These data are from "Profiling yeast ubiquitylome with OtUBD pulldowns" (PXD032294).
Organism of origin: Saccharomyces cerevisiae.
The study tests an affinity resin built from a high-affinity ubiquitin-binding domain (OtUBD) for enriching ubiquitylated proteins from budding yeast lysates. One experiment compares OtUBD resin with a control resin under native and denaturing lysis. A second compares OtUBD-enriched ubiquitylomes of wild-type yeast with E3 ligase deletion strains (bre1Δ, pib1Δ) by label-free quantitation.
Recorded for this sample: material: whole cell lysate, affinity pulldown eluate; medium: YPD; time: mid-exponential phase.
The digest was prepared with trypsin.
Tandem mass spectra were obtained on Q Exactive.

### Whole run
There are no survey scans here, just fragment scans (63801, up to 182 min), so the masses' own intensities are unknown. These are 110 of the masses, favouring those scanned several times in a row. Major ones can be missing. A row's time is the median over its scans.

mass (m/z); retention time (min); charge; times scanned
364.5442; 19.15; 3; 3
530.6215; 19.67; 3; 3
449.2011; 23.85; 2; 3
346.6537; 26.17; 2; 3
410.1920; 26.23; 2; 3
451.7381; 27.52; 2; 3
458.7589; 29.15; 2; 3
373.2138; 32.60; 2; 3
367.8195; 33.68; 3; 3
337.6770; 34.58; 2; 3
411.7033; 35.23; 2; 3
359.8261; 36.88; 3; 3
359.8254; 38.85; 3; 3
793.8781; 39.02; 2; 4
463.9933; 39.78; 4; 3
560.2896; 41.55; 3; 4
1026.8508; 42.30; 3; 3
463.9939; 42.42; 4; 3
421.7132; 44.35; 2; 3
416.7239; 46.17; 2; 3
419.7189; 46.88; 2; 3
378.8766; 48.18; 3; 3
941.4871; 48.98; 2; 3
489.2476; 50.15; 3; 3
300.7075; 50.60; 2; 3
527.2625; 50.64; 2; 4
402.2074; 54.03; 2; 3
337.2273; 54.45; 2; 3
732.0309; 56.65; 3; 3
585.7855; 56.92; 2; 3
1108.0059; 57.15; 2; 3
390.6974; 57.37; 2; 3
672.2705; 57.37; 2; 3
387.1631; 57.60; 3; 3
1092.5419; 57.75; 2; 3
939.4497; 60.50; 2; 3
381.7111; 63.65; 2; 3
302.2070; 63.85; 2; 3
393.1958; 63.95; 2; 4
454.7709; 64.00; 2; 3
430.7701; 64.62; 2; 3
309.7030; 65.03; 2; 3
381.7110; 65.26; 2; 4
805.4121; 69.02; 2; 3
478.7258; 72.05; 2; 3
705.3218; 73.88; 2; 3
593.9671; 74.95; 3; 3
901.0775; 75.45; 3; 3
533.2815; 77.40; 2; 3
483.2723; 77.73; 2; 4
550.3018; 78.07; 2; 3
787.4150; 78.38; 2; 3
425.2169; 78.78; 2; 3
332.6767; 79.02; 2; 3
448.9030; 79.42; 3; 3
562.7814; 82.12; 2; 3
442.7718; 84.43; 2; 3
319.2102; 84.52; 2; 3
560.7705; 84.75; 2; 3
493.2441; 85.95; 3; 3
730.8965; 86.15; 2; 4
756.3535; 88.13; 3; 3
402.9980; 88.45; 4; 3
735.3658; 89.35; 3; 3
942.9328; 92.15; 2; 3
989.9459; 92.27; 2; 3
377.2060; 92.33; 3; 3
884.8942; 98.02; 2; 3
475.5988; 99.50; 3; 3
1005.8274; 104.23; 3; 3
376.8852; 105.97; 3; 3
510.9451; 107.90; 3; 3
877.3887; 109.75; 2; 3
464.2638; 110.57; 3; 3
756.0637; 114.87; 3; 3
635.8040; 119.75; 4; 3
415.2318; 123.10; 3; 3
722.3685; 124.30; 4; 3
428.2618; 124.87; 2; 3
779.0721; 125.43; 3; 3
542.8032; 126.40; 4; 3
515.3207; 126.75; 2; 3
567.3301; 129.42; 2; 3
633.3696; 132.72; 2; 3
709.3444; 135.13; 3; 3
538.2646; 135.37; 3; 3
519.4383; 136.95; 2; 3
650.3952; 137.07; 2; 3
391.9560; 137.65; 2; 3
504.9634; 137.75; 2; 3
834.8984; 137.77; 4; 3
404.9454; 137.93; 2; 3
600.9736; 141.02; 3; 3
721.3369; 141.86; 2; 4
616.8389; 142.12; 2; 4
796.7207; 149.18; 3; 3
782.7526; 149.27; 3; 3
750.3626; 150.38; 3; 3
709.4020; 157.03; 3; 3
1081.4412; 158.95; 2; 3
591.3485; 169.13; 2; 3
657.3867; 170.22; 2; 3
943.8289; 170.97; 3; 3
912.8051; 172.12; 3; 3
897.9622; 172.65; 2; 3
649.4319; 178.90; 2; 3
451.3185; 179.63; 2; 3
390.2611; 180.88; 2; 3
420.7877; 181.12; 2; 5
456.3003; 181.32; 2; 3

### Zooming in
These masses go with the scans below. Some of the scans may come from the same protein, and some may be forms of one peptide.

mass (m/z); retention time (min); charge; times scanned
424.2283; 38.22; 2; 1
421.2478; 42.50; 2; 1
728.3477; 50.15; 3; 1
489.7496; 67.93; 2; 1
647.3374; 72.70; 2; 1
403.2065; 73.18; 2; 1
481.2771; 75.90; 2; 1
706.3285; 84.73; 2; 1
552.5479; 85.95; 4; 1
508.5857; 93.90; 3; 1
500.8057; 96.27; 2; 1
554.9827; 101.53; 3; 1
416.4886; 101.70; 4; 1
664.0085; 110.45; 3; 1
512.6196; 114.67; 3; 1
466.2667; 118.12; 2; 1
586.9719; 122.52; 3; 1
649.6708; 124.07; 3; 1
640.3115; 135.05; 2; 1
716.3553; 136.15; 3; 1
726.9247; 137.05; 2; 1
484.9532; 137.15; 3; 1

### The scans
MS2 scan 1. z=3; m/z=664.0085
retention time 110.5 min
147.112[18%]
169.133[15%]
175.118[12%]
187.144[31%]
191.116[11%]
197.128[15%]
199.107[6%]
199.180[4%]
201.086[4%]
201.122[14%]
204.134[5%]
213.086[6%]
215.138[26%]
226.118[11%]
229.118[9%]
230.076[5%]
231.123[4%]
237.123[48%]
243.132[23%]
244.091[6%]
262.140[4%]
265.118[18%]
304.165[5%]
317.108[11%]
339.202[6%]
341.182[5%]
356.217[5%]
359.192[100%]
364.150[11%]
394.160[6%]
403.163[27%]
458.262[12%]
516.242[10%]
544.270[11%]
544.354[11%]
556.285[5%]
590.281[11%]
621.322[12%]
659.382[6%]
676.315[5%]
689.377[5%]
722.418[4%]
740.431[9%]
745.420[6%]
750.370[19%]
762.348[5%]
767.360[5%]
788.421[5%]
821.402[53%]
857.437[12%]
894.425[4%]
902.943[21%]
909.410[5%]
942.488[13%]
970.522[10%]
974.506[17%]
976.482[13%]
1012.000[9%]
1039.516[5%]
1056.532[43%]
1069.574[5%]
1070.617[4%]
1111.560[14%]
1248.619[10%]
Call: KSPQLSVSDNIAEYVPDK
P(correct): 0.99
Also possible: none found
From: Uncharacterized protein RSN1 (RSN1, Q03516)
Fragment matches: 359.19 y3; 821.40 y7; 1056.53 b10; 750.37 y6; 147.11 y1; 942.49 b9; 621.32 y5; 458.26 y4; 364.15 int. AEY; 317.11 int. SDN; 740.43 b7; 199.11 b2-NH3; 339.20 int. PQL; 1039.52 b10-NH3; 341.18 y3-H2O; 722.42 b7-H2O; 262.14 y2

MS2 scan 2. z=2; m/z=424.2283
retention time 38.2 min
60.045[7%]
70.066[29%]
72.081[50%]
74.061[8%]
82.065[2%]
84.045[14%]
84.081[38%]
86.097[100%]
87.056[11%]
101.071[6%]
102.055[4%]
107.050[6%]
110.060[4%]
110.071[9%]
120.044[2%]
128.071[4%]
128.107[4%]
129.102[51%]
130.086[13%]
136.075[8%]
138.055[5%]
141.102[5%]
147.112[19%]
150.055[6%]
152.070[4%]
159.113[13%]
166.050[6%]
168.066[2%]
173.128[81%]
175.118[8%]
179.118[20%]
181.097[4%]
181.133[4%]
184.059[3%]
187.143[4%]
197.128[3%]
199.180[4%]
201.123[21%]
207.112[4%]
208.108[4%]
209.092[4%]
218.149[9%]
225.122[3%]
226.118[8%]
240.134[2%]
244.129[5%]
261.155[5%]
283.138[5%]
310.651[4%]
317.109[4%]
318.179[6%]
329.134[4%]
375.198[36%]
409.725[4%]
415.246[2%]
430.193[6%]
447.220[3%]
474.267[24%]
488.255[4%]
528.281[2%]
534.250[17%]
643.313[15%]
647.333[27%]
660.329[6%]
Call: SIISNDAK
P(correct): 0.99
Also possible: none found
From: Eisosome protein 1 (EIS1, Q05050)
Fragment matches: 86.10 Imm-L/I; 173.13 a2; 129.10 y1-H2O; 84.08 Imm-K-NH3; 647.33 y6; 201.12 b2; 147.11 y1; 534.25 y5; 130.09 y1-NH3; 87.06 Imm-N; 218.15 y2; 60.05 a1; 430.19 y4-NH3; 317.11 int. SND; 447.22 y4

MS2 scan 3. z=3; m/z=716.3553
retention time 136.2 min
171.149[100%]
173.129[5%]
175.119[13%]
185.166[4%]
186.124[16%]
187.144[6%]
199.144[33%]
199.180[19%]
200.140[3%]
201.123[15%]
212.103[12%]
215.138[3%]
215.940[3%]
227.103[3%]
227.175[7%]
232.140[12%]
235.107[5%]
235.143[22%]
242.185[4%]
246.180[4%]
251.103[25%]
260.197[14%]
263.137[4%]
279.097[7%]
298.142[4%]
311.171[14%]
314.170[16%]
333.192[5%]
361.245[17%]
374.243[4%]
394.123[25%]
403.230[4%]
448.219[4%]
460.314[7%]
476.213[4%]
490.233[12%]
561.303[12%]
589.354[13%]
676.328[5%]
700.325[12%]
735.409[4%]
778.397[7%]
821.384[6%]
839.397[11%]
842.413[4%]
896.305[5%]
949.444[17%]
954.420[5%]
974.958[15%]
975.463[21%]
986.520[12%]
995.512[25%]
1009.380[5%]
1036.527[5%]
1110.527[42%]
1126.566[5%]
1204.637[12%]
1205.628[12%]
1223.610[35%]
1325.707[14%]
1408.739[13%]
Call: VVDYDFGKIDGSFDEVTLK
P(correct): 0.99
Also possible: none found
From: Phosphate system positive regulatory protein PHO81 (PHO81, P17442)
Fragment matches: 171.15 a2; 1110.53 y10; 1223.61 y11; 199.14 b2; 995.51 y9; 394.12 int. DYD; 251.10 int. DY-CO; 975.46 y17^2+ 13C; 361.25 y3; 186.12 int. GK; 314.17 b3; 201.12 int. VT; 974.96 y17^2+; 260.20 y2; 1408.74 y13; 589.35 y5; 279.10 int. DY; 460.31 y4; 778.40 y14^2+; 187.14 int. TL-CO; 235.11 int. SF; 173.13 int. VT-CO; 333.19 int. FGK; 448.22 int. DFGK; 242.19 y2-H2O; 215.14 int. TL

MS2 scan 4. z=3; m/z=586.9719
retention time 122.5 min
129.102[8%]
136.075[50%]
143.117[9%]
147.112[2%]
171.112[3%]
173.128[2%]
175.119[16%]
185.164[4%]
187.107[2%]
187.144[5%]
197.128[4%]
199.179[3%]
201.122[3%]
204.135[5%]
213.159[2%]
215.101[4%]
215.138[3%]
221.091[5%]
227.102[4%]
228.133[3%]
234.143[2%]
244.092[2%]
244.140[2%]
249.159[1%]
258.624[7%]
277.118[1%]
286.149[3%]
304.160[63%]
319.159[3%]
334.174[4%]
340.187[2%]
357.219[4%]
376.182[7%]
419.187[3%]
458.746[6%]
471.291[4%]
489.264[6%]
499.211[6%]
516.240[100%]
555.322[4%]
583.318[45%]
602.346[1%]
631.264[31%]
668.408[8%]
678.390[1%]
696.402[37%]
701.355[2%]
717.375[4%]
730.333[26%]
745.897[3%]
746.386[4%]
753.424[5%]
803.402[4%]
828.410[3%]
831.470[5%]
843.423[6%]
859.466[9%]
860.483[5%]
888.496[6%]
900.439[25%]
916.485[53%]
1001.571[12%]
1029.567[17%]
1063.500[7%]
Call: SRLPEIYGLVDPDER
P(correct): 0.99
Also possible: none found
From: Uncharacterized protein RSN1 (RSN1, Q03516)
Fragment matches: 516.24 y4; 304.16 y2; 916.49 b8; 136.08 Imm-Y; 583.32 b5; 696.40 b6; 631.26 y5; 730.33 y6; 900.44 y8; 1029.57 b9; 175.12 y1; 1001.57 a9; 143.12 int. GL-CO; 859.47 b7; 668.41 a6; 258.62 y4^2+; 1063.50 y9; 888.50 a8; 499.21 y4-NH3; 458.75 b8^2+; 843.42 y7; 831.47 a7; 221.09 int. YG; 357.22 b3; 185.16 int. LV-CO; 555.32 a5; 215.10 int. VD; 227.10 int. PE; 334.17 int. IYG; 171.11 int. GL; 419.19 y3; 286.15 y2-H2O; 213.16 int. LV; 244.14 b2; 340.19 b6-NH3^2+; 187.11 int. VD-CO; 678.39 b6-H2O

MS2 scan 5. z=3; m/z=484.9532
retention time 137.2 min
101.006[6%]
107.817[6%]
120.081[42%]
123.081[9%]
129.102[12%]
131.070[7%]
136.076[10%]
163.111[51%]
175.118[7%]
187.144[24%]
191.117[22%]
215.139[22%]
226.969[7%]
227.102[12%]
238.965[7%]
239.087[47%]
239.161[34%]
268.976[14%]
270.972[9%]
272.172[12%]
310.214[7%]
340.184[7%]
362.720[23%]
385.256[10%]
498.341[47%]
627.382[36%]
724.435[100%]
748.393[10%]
Call: ITLSSNLPEIIPR
P(correct): 0.99
Also possible: none found
From: Phosphate system positive regulatory protein PHO81 (PHO81, P17442)
Fragment matches: 724.44 y6; 498.34 y4; 627.38 y5; 187.14 a2; 362.72 y6^2+; 215.14 b2; 272.17 y2; 227.10 int. PE; 385.26 y3; 175.12 y1; 340.18 int. LPE; 310.21 b3-H2O

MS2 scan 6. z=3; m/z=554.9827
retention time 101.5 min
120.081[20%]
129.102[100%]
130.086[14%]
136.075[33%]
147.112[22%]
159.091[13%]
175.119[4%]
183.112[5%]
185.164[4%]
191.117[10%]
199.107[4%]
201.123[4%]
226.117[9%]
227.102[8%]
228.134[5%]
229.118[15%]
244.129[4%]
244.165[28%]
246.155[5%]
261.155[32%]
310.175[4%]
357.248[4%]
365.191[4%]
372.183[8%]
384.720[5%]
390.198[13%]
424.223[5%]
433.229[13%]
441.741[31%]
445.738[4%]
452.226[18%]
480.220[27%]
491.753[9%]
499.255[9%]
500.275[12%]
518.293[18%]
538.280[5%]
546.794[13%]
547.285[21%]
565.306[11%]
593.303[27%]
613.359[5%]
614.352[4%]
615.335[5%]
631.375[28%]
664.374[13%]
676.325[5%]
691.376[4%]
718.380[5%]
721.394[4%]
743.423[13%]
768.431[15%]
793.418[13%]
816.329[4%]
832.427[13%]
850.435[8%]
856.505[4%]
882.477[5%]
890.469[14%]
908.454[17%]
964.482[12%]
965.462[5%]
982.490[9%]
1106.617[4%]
Call: KVDTISYIKEELPK
P(correct): 0.99
Also possible: none found
From: Uncharacterized protein RSN1 (RSN1, Q03516)
Fragment matches: 129.10 y1-H2O; 136.08 Imm-Y; 244.17 y2; 147.11 y1; 130.09 y1-NH3; 743.42 y6; 615.34 y5; 718.38 y12^2+; 856.51 y7; 1106.62 y9; 357.25 y3

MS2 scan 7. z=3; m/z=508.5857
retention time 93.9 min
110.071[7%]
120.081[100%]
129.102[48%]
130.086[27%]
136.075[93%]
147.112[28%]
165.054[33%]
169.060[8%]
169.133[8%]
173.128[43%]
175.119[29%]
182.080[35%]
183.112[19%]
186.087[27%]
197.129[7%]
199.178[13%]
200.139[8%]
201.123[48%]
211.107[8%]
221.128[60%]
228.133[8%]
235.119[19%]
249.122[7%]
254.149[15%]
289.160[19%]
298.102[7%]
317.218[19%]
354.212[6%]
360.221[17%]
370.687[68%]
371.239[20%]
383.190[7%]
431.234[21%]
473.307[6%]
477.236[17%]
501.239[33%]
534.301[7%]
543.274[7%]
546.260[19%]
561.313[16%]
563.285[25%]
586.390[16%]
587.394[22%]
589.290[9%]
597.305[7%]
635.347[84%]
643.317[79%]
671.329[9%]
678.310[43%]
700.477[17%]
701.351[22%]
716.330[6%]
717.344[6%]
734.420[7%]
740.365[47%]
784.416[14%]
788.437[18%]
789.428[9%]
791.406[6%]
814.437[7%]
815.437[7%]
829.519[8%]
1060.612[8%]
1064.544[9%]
Call: KNTFGANIDMDGIK
P(correct): 0.90
Also possible: none found
From: Uncharacterized protein RSN1 (RSN1, Q03516)
Fragment matches: 120.08 Imm-F; 129.10 y1-H2O; 678.31 y6; 147.11 y1; 130.09 y1-NH3; 563.29 y5; 546.26 y5-NH3; 317.22 y3; 716.33 b7-NH3; 791.41 y7
Looks chimeric with: LNPHINVVTYPVR, charge 3, m/z 507.96; its peaks: 175.12 y1; 228.13 b2; 371.24 y3; 534.30 y4; 635.35 y5; 734.42 y6; 788.44 b7; 1060.61 y9

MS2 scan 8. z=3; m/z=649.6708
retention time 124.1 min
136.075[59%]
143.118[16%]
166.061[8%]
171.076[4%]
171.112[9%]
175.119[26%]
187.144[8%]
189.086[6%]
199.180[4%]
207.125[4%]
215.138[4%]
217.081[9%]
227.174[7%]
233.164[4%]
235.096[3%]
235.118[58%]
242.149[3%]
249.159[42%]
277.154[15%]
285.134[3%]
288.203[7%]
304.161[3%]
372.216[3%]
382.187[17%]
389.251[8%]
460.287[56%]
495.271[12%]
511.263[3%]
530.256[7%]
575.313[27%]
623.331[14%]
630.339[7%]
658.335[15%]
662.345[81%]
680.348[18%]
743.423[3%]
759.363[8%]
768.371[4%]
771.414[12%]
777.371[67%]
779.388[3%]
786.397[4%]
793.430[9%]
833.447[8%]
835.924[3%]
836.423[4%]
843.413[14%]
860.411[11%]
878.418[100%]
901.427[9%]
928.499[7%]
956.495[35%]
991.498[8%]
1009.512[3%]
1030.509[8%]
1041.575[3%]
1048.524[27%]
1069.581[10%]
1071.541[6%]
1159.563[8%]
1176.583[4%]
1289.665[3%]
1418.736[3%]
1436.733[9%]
Call: IYPHFIQGLTDSDATLR
P(correct): 0.99
Also possible: none found
From: Cytoplasmic export protein 1 (CEX1, Q12453)
Fragment matches: 878.42 y8; 662.35 y6; 777.37 y7; 136.08 Imm-Y; 235.12 int. PH; 460.29 y4; 249.16 a2; 956.50 b8; 1048.52 y10; 575.31 y5; 175.12 y1; 680.35 int. PHFIQG; 382.19 int. PHF; 143.12 int. GL-CO; 658.34 b5; 277.15 b2; 623.33 int. PHFIQ; 771.41 b6; 495.27 int. PHFI; 860.41 y8-H2O; 1069.58 b9; 217.08 int. TD; 1436.73 y13; 171.11 int. GL; 389.25 y3; 991.50 y9; 1159.56 y11-NH3; 759.36 y7-H2O; 187.14 int. LT-CO; 1030.51 y10-H2O; 928.50 a8; 288.20 y2; 630.34 a5; 189.09 int. TD-CO; 1176.58 y11; 836.42 y15^2+ 13C; 215.14 int. LT; 207.13 int. PH-CO; 1418.74 y13-H2O; 511.26 b4; 242.15 int. IQ; 285.13 int. HF; 1289.67 y12; 835.92 y15^2+; 743.42 a6

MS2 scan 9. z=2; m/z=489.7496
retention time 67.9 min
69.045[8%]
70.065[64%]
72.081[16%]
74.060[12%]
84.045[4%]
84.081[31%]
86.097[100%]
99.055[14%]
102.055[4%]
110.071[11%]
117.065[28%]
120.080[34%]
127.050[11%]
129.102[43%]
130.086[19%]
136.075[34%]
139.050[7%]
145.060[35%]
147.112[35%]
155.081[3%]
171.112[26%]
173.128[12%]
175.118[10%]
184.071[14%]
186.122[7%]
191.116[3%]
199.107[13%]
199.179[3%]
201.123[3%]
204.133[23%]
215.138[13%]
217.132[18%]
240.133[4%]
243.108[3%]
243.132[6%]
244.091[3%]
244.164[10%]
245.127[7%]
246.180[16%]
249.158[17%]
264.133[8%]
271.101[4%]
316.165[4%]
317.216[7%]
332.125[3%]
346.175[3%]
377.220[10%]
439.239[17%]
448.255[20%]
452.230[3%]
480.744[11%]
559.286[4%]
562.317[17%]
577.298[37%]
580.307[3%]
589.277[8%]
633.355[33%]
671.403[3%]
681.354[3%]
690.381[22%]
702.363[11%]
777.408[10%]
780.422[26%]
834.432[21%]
Call: GSGSIEAMVK
P(correct): 0.99
Also possible: none found
From: Uncharacterized protein RSN1 (RSN1, Q03516)
Fragment matches: 86.10 Imm-L/I; 129.10 y1-H2O; 577.30 y5; 147.11 y1; 145.06 b2; 84.08 Imm-K-NH3; 117.07 a2; 690.38 y6; 834.43 y8; 448.26 y4; 130.09 y1-NH3; 72.08 Imm-V; 246.18 y2; 184.07 b3-H2O; 215.14 int. IE-CO; 173.13 int. SI-CO; 480.74 precursor-H2O^2+; 127.05 b2-H2O; 777.41 y7; 377.22 y3; 243.13 int. IE; 84.05 Imm-E-H2O; 271.10 b4-H2O; 559.29 y5-H2O; 102.06 Imm-E; 452.23 y9-H2O^2+; 332.13 int. EAM; 201.12 int. SI

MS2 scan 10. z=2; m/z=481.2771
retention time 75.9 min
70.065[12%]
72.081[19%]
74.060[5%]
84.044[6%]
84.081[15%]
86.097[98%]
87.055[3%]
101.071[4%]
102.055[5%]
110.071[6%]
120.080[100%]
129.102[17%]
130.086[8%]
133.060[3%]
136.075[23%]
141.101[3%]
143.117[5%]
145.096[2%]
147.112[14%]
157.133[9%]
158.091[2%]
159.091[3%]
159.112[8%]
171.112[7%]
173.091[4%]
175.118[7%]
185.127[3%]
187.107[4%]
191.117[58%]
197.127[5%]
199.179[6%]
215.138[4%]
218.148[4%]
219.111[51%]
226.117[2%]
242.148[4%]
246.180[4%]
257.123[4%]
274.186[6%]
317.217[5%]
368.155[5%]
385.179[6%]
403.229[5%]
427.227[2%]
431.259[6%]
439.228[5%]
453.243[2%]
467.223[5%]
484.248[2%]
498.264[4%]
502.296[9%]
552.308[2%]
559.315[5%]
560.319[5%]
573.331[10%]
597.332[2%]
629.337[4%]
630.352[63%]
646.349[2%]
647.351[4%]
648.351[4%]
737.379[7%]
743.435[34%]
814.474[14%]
Call: FALGAANAVK
P(correct): 0.99
Also possible: none found
From: Eisosome protein 1 (EIS1, Q05050)
Fragment matches: 120.08 Imm-F; 86.10 Imm-L/I; 630.35 y7; 191.12 a2; 219.11 b2; 743.44 y8; 72.08 Imm-V; 129.10 y1-H2O; 84.08 Imm-K-NH3; 147.11 y1; 814.47 y9; 573.33 y6; 502.30 y5; 157.13 int. AL-CO; 130.09 y1-NH3; 171.11 int. LG; 431.26 y4; 317.22 y3; 143.12 int. LG-CO; 242.15 int. ALG; 246.18 y2; 257.12 int. AAN; 185.13 int. AL; 87.06 Imm-N

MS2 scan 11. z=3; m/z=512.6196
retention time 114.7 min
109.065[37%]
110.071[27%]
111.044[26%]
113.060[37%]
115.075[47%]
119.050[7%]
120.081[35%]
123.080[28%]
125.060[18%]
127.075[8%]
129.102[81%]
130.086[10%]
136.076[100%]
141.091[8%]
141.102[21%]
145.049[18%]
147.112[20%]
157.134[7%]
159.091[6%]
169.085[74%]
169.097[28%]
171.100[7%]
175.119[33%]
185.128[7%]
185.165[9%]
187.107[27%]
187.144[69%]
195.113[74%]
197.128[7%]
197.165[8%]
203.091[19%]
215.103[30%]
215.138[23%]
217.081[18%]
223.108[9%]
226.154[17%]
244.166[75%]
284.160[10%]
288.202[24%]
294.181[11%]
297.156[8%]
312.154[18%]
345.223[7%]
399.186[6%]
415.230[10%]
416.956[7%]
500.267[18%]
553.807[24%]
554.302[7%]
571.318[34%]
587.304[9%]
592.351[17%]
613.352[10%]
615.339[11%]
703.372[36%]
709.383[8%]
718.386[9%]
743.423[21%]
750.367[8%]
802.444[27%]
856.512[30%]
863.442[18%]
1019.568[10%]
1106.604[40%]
Call: VDTISYIKEELPK as its M+1 isotope
P(correct): 0.99
Also possible: none found
From: Uncharacterized protein RSN1 (RSN1, Q03516)
Fragment matches: 136.08 Imm-Y; 129.10 y1-H2O; 244.17 y2; 1106.60 y9; 856.51 y7; 215.10 b2; 187.11 a2; 553.81 y9^2+; 743.42 y6; 147.11 y1; 500.27 int. IKEE; 226.15 y2-H2O; 615.34 y5; 130.09 y1-NH3; 1019.57 y8; 718.39 y12^2+; 709.38 y12-H2O^2+

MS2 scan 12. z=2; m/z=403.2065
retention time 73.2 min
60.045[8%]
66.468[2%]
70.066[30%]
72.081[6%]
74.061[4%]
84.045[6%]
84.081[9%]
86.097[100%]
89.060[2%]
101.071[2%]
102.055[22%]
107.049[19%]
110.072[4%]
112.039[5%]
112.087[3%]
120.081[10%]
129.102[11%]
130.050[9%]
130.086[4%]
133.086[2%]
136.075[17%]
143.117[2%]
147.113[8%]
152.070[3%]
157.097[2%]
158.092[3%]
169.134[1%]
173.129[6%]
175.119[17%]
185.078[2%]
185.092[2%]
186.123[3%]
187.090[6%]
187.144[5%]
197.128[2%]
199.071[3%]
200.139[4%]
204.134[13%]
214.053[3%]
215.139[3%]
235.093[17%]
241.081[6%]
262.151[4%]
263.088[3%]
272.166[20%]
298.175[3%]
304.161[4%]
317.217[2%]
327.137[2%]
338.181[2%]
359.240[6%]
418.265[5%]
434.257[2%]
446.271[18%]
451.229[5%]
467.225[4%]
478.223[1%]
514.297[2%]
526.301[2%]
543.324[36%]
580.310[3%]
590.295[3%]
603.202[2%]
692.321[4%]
Call: IC(mmts)PSLAR
P(correct): 0.99
Also possible: none found
From: Phosphate system positive regulatory protein PHO81 (PHO81, P17442)
Fragment matches: 86.10 Imm-L/I; 543.32 y5; 70.07 Imm-P; 272.17 y5^2+; 446.27 y4; 175.12 y1; 235.09 a2; 60.05 Imm-S; 359.24 y3; 692.32 y6; 263.09 b2; 298.18 int. PSL; 158.09 y1-NH3; 112.09 Imm-R-NH3; 157.10 int. PS-CO; 526.30 y5-NH3; 185.09 int. PS

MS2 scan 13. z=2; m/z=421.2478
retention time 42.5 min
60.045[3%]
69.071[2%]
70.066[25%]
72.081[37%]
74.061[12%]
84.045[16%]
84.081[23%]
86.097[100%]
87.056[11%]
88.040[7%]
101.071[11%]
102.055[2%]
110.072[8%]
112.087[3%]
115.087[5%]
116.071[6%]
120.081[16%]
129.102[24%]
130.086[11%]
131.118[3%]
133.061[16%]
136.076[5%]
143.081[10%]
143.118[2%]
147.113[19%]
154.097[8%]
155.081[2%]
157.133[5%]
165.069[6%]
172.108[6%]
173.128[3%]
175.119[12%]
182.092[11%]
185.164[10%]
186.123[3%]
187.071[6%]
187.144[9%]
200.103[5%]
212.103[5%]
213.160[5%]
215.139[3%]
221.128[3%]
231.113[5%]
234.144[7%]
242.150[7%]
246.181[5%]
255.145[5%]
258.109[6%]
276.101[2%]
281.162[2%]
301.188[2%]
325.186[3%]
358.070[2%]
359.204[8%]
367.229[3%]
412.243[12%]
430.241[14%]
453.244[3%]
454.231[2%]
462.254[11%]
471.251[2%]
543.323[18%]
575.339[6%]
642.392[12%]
Call: QAVLASPR
P(correct): 0.99
Also possible: none found
From: Uncharacterized protein RSN1 (RSN1, Q03516)
Fragment matches: 86.10 Imm-L/I; 72.08 Imm-V; 70.07 Imm-P; 543.32 y5; 84.05 Imm-Q-NH3; 430.24 y4; 642.39 y6; 412.24 precursor-H2O^2+; 175.12 y1; 182.09 b2-H2O; 101.07 a1; 185.16 int. VL-CO; 359.20 y3; 172.11 a2; 200.10 b2; 213.16 int. VL; 255.15 y2-NH3; 60.05 Imm-S; 112.09 Imm-R-NH3; 281.16 b3-H2O

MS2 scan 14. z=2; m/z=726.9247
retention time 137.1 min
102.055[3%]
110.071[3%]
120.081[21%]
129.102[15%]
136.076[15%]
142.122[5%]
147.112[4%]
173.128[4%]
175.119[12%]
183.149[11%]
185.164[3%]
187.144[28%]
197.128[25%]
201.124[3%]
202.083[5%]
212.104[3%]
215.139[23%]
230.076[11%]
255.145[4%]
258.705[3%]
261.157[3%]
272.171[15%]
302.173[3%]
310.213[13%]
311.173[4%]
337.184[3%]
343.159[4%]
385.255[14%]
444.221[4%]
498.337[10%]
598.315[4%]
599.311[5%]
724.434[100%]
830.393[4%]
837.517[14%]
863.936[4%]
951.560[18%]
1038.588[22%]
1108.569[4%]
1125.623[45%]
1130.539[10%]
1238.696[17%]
Same neutral mass as scan 5, in a different charge state and at about the same time. Recurring here: scan 5's b2, y1, y2, y3, y4 and y6.
Call: ITLSSNLPEIIPR
P(correct): 0.99
Also possible: none found
From: Phosphate system positive regulatory protein PHO81 (PHO81, P17442)
Fragment matches: 724.43 y6; 1125.62 y10; 187.14 a2; 197.13 b2-H2O; 215.14 b2; 1038.59 y9; 951.56 y8; 1238.70 y11; 272.17 y2; 837.52 y7; 385.26 y3; 310.21 b3-H2O; 175.12 y1; 498.34 y4; 202.08 int. SN; 598.32 b6-H2O; 255.15 y2-NH3; 173.13 int. LS-CO; 201.12 int. LS; 102.06 Imm-E; 302.17 int. TLS

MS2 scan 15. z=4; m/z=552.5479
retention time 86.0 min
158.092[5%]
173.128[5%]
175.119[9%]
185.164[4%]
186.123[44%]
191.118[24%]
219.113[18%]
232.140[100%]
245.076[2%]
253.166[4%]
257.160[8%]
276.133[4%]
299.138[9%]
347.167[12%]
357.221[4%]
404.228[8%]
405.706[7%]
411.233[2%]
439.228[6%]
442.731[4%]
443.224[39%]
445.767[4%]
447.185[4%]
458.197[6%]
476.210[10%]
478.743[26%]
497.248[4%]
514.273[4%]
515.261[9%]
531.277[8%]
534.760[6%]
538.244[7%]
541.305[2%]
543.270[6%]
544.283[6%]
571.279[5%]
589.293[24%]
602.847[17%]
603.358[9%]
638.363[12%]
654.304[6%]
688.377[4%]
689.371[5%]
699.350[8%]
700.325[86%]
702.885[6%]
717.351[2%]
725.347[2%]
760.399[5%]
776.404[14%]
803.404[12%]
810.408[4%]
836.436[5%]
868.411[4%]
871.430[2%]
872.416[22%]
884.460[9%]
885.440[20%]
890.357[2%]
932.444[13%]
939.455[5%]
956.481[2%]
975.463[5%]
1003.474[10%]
Call: unassigned

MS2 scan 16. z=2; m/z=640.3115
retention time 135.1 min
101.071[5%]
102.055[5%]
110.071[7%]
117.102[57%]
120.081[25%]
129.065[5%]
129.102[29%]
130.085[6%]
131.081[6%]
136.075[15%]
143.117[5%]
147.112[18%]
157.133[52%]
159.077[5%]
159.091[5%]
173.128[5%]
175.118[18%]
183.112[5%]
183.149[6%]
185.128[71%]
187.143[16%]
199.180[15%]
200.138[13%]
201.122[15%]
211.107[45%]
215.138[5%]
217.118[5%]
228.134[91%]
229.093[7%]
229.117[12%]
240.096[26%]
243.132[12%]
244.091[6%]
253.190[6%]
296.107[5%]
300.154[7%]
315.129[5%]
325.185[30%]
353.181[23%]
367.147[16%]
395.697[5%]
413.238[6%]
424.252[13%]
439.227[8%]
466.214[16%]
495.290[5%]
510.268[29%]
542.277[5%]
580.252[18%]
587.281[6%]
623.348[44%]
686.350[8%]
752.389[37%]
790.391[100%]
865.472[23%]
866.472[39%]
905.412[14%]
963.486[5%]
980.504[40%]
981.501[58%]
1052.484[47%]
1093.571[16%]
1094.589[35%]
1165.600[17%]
Call: VQFDPLNVAC(mmts)K
P(correct): 0.99
Also possible: none found
From: Phosphate system positive regulatory protein PHO81 (PHO81, P17442)
Fragment matches: 790.39 y7; 228.13 b2; 1052.48 y9; 211.11 b2-NH3; 325.19 int. PLN; 129.10 y1-H2O; 120.08 Imm-F; 147.11 y1; 580.25 y5; 466.21 y4; 367.15 y3; 905.41 y8; 200.14 a2; 424.25 int. PLNV; 587.28 b5; 130.09 y1-NH3; 495.29 int. PLNVA; 101.07 Imm-Q; 395.70 y7^2+; 296.11 y2
Looks chimeric with: LALDLEIATYR, charge 2, m/z 639.36; its peaks: 175.12 y1; 185.13 b2; 413.24 b4; 439.23 y3; 623.35 y5; 752.39 y6; 865.47 y7; 980.50 y8

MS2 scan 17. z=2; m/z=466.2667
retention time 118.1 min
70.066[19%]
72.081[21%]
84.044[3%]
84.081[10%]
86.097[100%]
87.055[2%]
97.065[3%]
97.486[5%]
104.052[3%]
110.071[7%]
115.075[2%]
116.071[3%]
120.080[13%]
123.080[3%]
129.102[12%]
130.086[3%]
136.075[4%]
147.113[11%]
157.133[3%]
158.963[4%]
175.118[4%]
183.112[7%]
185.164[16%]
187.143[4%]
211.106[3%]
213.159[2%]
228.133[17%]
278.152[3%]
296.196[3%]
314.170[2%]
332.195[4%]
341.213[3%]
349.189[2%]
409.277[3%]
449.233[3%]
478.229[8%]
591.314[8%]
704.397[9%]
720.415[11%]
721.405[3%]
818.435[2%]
Call: LNLLEAMK
P(correct): 0.99
Also possible: none found
From: Eisosome protein 1 (EIS1, Q05050)
Fragment matches: 86.10 Imm-L/I; 228.13 b2; 129.10 y1-H2O; 147.11 y1; 84.08 Imm-K-NH3; 704.40 y6; 478.23 y4; 591.31 y5; 130.09 y1-NH3; 278.15 y2; 211.11 b2-NH3; 341.21 b3; 104.05 Imm-M; 84.04 Imm-E-H2O; 818.44 y7; 314.17 int. LEA; 349.19 y3; 87.06 Imm-N

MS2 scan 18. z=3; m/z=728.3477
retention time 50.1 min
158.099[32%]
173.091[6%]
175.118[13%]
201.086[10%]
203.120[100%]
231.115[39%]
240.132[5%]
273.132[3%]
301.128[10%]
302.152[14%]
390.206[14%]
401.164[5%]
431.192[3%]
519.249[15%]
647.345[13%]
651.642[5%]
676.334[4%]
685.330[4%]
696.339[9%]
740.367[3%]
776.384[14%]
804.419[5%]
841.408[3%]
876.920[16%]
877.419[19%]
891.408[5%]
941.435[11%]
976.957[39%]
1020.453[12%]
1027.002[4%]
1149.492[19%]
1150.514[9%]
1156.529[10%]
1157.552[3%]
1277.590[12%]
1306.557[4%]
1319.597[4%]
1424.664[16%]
Call: no reliable match

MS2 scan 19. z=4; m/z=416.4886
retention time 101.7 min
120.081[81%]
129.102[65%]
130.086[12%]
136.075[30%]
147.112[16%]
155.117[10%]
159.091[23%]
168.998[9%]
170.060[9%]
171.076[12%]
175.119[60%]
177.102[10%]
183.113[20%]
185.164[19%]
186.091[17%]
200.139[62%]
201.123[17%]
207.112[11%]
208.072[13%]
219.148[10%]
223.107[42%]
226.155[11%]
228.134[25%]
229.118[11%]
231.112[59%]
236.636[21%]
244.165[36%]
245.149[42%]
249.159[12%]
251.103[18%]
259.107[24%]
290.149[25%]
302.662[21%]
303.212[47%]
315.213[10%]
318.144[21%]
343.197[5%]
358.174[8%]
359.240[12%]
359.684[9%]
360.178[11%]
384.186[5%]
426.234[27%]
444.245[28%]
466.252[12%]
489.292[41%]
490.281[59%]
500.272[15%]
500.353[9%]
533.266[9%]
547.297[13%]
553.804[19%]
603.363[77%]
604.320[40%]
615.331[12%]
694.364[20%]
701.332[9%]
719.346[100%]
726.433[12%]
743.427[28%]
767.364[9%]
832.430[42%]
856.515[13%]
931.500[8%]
The same neutral mass as scan 6, in a different charge state and at about the same time. Shared peaks include that scan's y1, y2, y5, y6 and y7.
Call: KVDTISYIKEELPK
P(correct): 0.90
Also possible: none found
From: Uncharacterized protein RSN1 (RSN1, Q03516)
Fragment matches: 129.10 y1-H2O; 244.17 y2; 136.08 Imm-Y; 444.25 b4; 743.43 y6; 426.23 b4-H2O; 553.80 y9^2+; 147.11 y1; 856.52 y7; 615.33 y5; 130.09 y1-NH3; 226.16 y2-H2O; 343.20 b3

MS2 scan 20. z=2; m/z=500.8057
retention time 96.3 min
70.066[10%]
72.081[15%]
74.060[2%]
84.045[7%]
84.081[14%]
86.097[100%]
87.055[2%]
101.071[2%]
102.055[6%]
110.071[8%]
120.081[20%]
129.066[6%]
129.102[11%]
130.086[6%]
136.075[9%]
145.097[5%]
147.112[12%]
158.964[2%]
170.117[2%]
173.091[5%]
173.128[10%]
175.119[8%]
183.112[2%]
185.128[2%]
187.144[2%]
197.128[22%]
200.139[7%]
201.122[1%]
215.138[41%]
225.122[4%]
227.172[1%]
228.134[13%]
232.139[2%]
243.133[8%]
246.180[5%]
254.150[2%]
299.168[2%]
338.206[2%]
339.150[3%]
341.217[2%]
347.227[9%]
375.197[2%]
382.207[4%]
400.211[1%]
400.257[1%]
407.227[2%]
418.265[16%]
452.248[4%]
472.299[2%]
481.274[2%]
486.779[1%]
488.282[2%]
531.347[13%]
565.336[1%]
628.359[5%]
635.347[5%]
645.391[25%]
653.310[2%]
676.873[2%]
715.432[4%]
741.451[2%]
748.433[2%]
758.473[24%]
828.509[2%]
Call: EILNIATVK
P(correct): 0.99
Also possible: none found
From: Phosphate system positive regulatory protein PHO81 (PHO81, P17442)
Fragment matches: 86.10 Imm-L/I; 215.14 a2; 645.39 y6; 758.47 y7; 418.27 y4; 72.08 Imm-V; 84.08 Imm-K-NH3; 228.13 int. LN; 531.35 y5; 147.11 y1; 129.10 y1-H2O; 347.23 y3; 243.13 b2; 84.05 Imm-E-H2O; 200.14 int. LN-CO; 130.09 y1-NH3; 102.06 a1; 145.10 int. AT-CO; 628.36 y6-NH3; 173.09 int. AT; 246.18 y2; 225.12 b2-H2O; 452.25 b4-H2O; 74.06 Imm-T; 741.45 y7-NH3; 87.06 Imm-N; 185.13 int. IA; 338.21 b3-H2O; 299.17 int. NIA; 341.22 int. ILN; 201.12 y4-NH3^2+; 227.17 int. IL; 400.26 y4-H2O; 565.34 b5-H2O

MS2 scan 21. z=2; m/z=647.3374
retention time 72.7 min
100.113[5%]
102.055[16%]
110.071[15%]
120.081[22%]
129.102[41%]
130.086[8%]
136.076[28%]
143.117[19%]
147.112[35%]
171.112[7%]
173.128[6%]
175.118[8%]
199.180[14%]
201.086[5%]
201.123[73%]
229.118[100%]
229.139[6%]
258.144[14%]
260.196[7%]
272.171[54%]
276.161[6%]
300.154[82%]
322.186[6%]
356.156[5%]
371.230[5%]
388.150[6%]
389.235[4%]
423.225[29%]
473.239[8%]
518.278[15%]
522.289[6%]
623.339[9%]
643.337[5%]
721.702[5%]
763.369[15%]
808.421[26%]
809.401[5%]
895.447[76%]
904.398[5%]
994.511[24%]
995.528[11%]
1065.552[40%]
Call: VEAVSGQTVFEK
P(correct): 0.99
Also possible: none found
From: ADIPOR-like receptor IZH1 (IZH1, Q03419)
Fragment matches: 229.12 b2; 300.15 b3; 895.45 y8; 201.12 a2; 129.10 y1-H2O; 1065.55 y10; 147.11 y1; 423.23 y3; 808.42 y7; 994.51 y9; 120.08 Imm-F; 143.12 int. AV-CO; 102.06 Imm-E; 258.14 y2-H2O; 623.34 y5; 130.09 y1-NH3; 171.11 int. AV; 522.29 y4; 201.09 int. EA

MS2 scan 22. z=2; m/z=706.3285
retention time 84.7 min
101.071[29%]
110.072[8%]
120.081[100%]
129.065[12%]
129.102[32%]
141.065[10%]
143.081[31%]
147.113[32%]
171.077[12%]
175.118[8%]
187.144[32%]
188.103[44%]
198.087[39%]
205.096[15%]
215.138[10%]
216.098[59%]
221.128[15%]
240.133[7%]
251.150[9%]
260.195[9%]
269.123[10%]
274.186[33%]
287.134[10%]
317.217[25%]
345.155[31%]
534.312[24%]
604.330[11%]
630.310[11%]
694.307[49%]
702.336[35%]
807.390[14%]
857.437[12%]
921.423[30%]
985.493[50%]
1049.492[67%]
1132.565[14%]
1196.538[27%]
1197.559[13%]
Call: NTFGANIDM(ox)DGIK
P(correct): 0.99
Also possible: none found
From: Uncharacterized protein RSN1 (RSN1, Q03516)
Fragment matches: 120.08 Imm-F; 1049.49 y10; 216.10 b2; 985.49 y10-CH4SO; 694.31 y6; 188.10 a2; 198.09 b2-H2O; 129.10 y1-H2O; 147.11 y1; 345.16 b3-H2O; 921.42 y8; 101.07 int. GA-CO; 317.22 y3; 205.10 int. FG; 807.39 y7; 1132.57 y11-CH4SO; 129.07 int. GA; 857.44 y8-CH4SO; 630.31 y6-CH4SO; 260.20 y2

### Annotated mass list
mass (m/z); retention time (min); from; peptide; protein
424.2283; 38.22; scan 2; SIISNDAK; EIS1
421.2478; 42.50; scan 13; QAVLASPR; RSN1
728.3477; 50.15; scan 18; unknown; -
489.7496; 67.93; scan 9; GSGSIEAMVK; RSN1
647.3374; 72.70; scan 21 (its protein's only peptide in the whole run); VEAVSGQTVFEK; IZH1 (rests on one peptide)
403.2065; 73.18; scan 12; IC(mmts)PSLAR; PHO81
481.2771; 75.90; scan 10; FALGAANAVK; EIS1
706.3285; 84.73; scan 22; NTFGANIDM(ox)DGIK; RSN1
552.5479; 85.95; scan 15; unknown; -
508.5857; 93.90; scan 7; KNTFGANIDMDGIK; RSN1
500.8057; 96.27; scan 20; EILNIATVK; PHO81
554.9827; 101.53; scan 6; KVDTISYIKEELPK; RSN1
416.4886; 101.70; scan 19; KVDTISYIKEELPK; RSN1
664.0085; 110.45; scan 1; KSPQLSVSDNIAEYVPDK; RSN1
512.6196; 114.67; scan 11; VDTISYIKEELPK as its M+1 isotope; RSN1
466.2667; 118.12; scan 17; LNLLEAMK; EIS1
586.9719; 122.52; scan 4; SRLPEIYGLVDPDER; RSN1
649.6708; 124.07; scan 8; IYPHFIQGLTDSDATLR; CEX1
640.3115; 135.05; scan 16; VQFDPLNVAC(mmts)K; PHO81
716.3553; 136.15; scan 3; VVDYDFGKIDGSFDEVTLK; PHO81
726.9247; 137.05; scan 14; ITLSSNLPEIIPR; PHO81
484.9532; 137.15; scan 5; ITLSSNLPEIIPR; PHO81

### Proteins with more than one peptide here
- Scans 1, 4, 6, 7, 9, 11, 13, 19 and 22: 8 peptides of Uncharacterized protein RSN1 (RSN1, Q03516). These scans cover residues 180-187, 227-236, 266-283, 301-314, 728-741 and 833-847 of its 953 residues.
- Scans 2, 10 and 17: 3 peptides of Eisosome protein 1 (EIS1, Q05050). These scans cover residues 287-296, 441-448 and 670-677 of its 843 residues.
- Scans 3, 5, 12, 14, 16 and 20: 5 peptides of Phosphate system positive regulatory protein PHO81 (PHO81, P17442). These scans cover residues 289-297, 506-516, 742-754, 945-963 and 1130-1136 of its 1178 residues.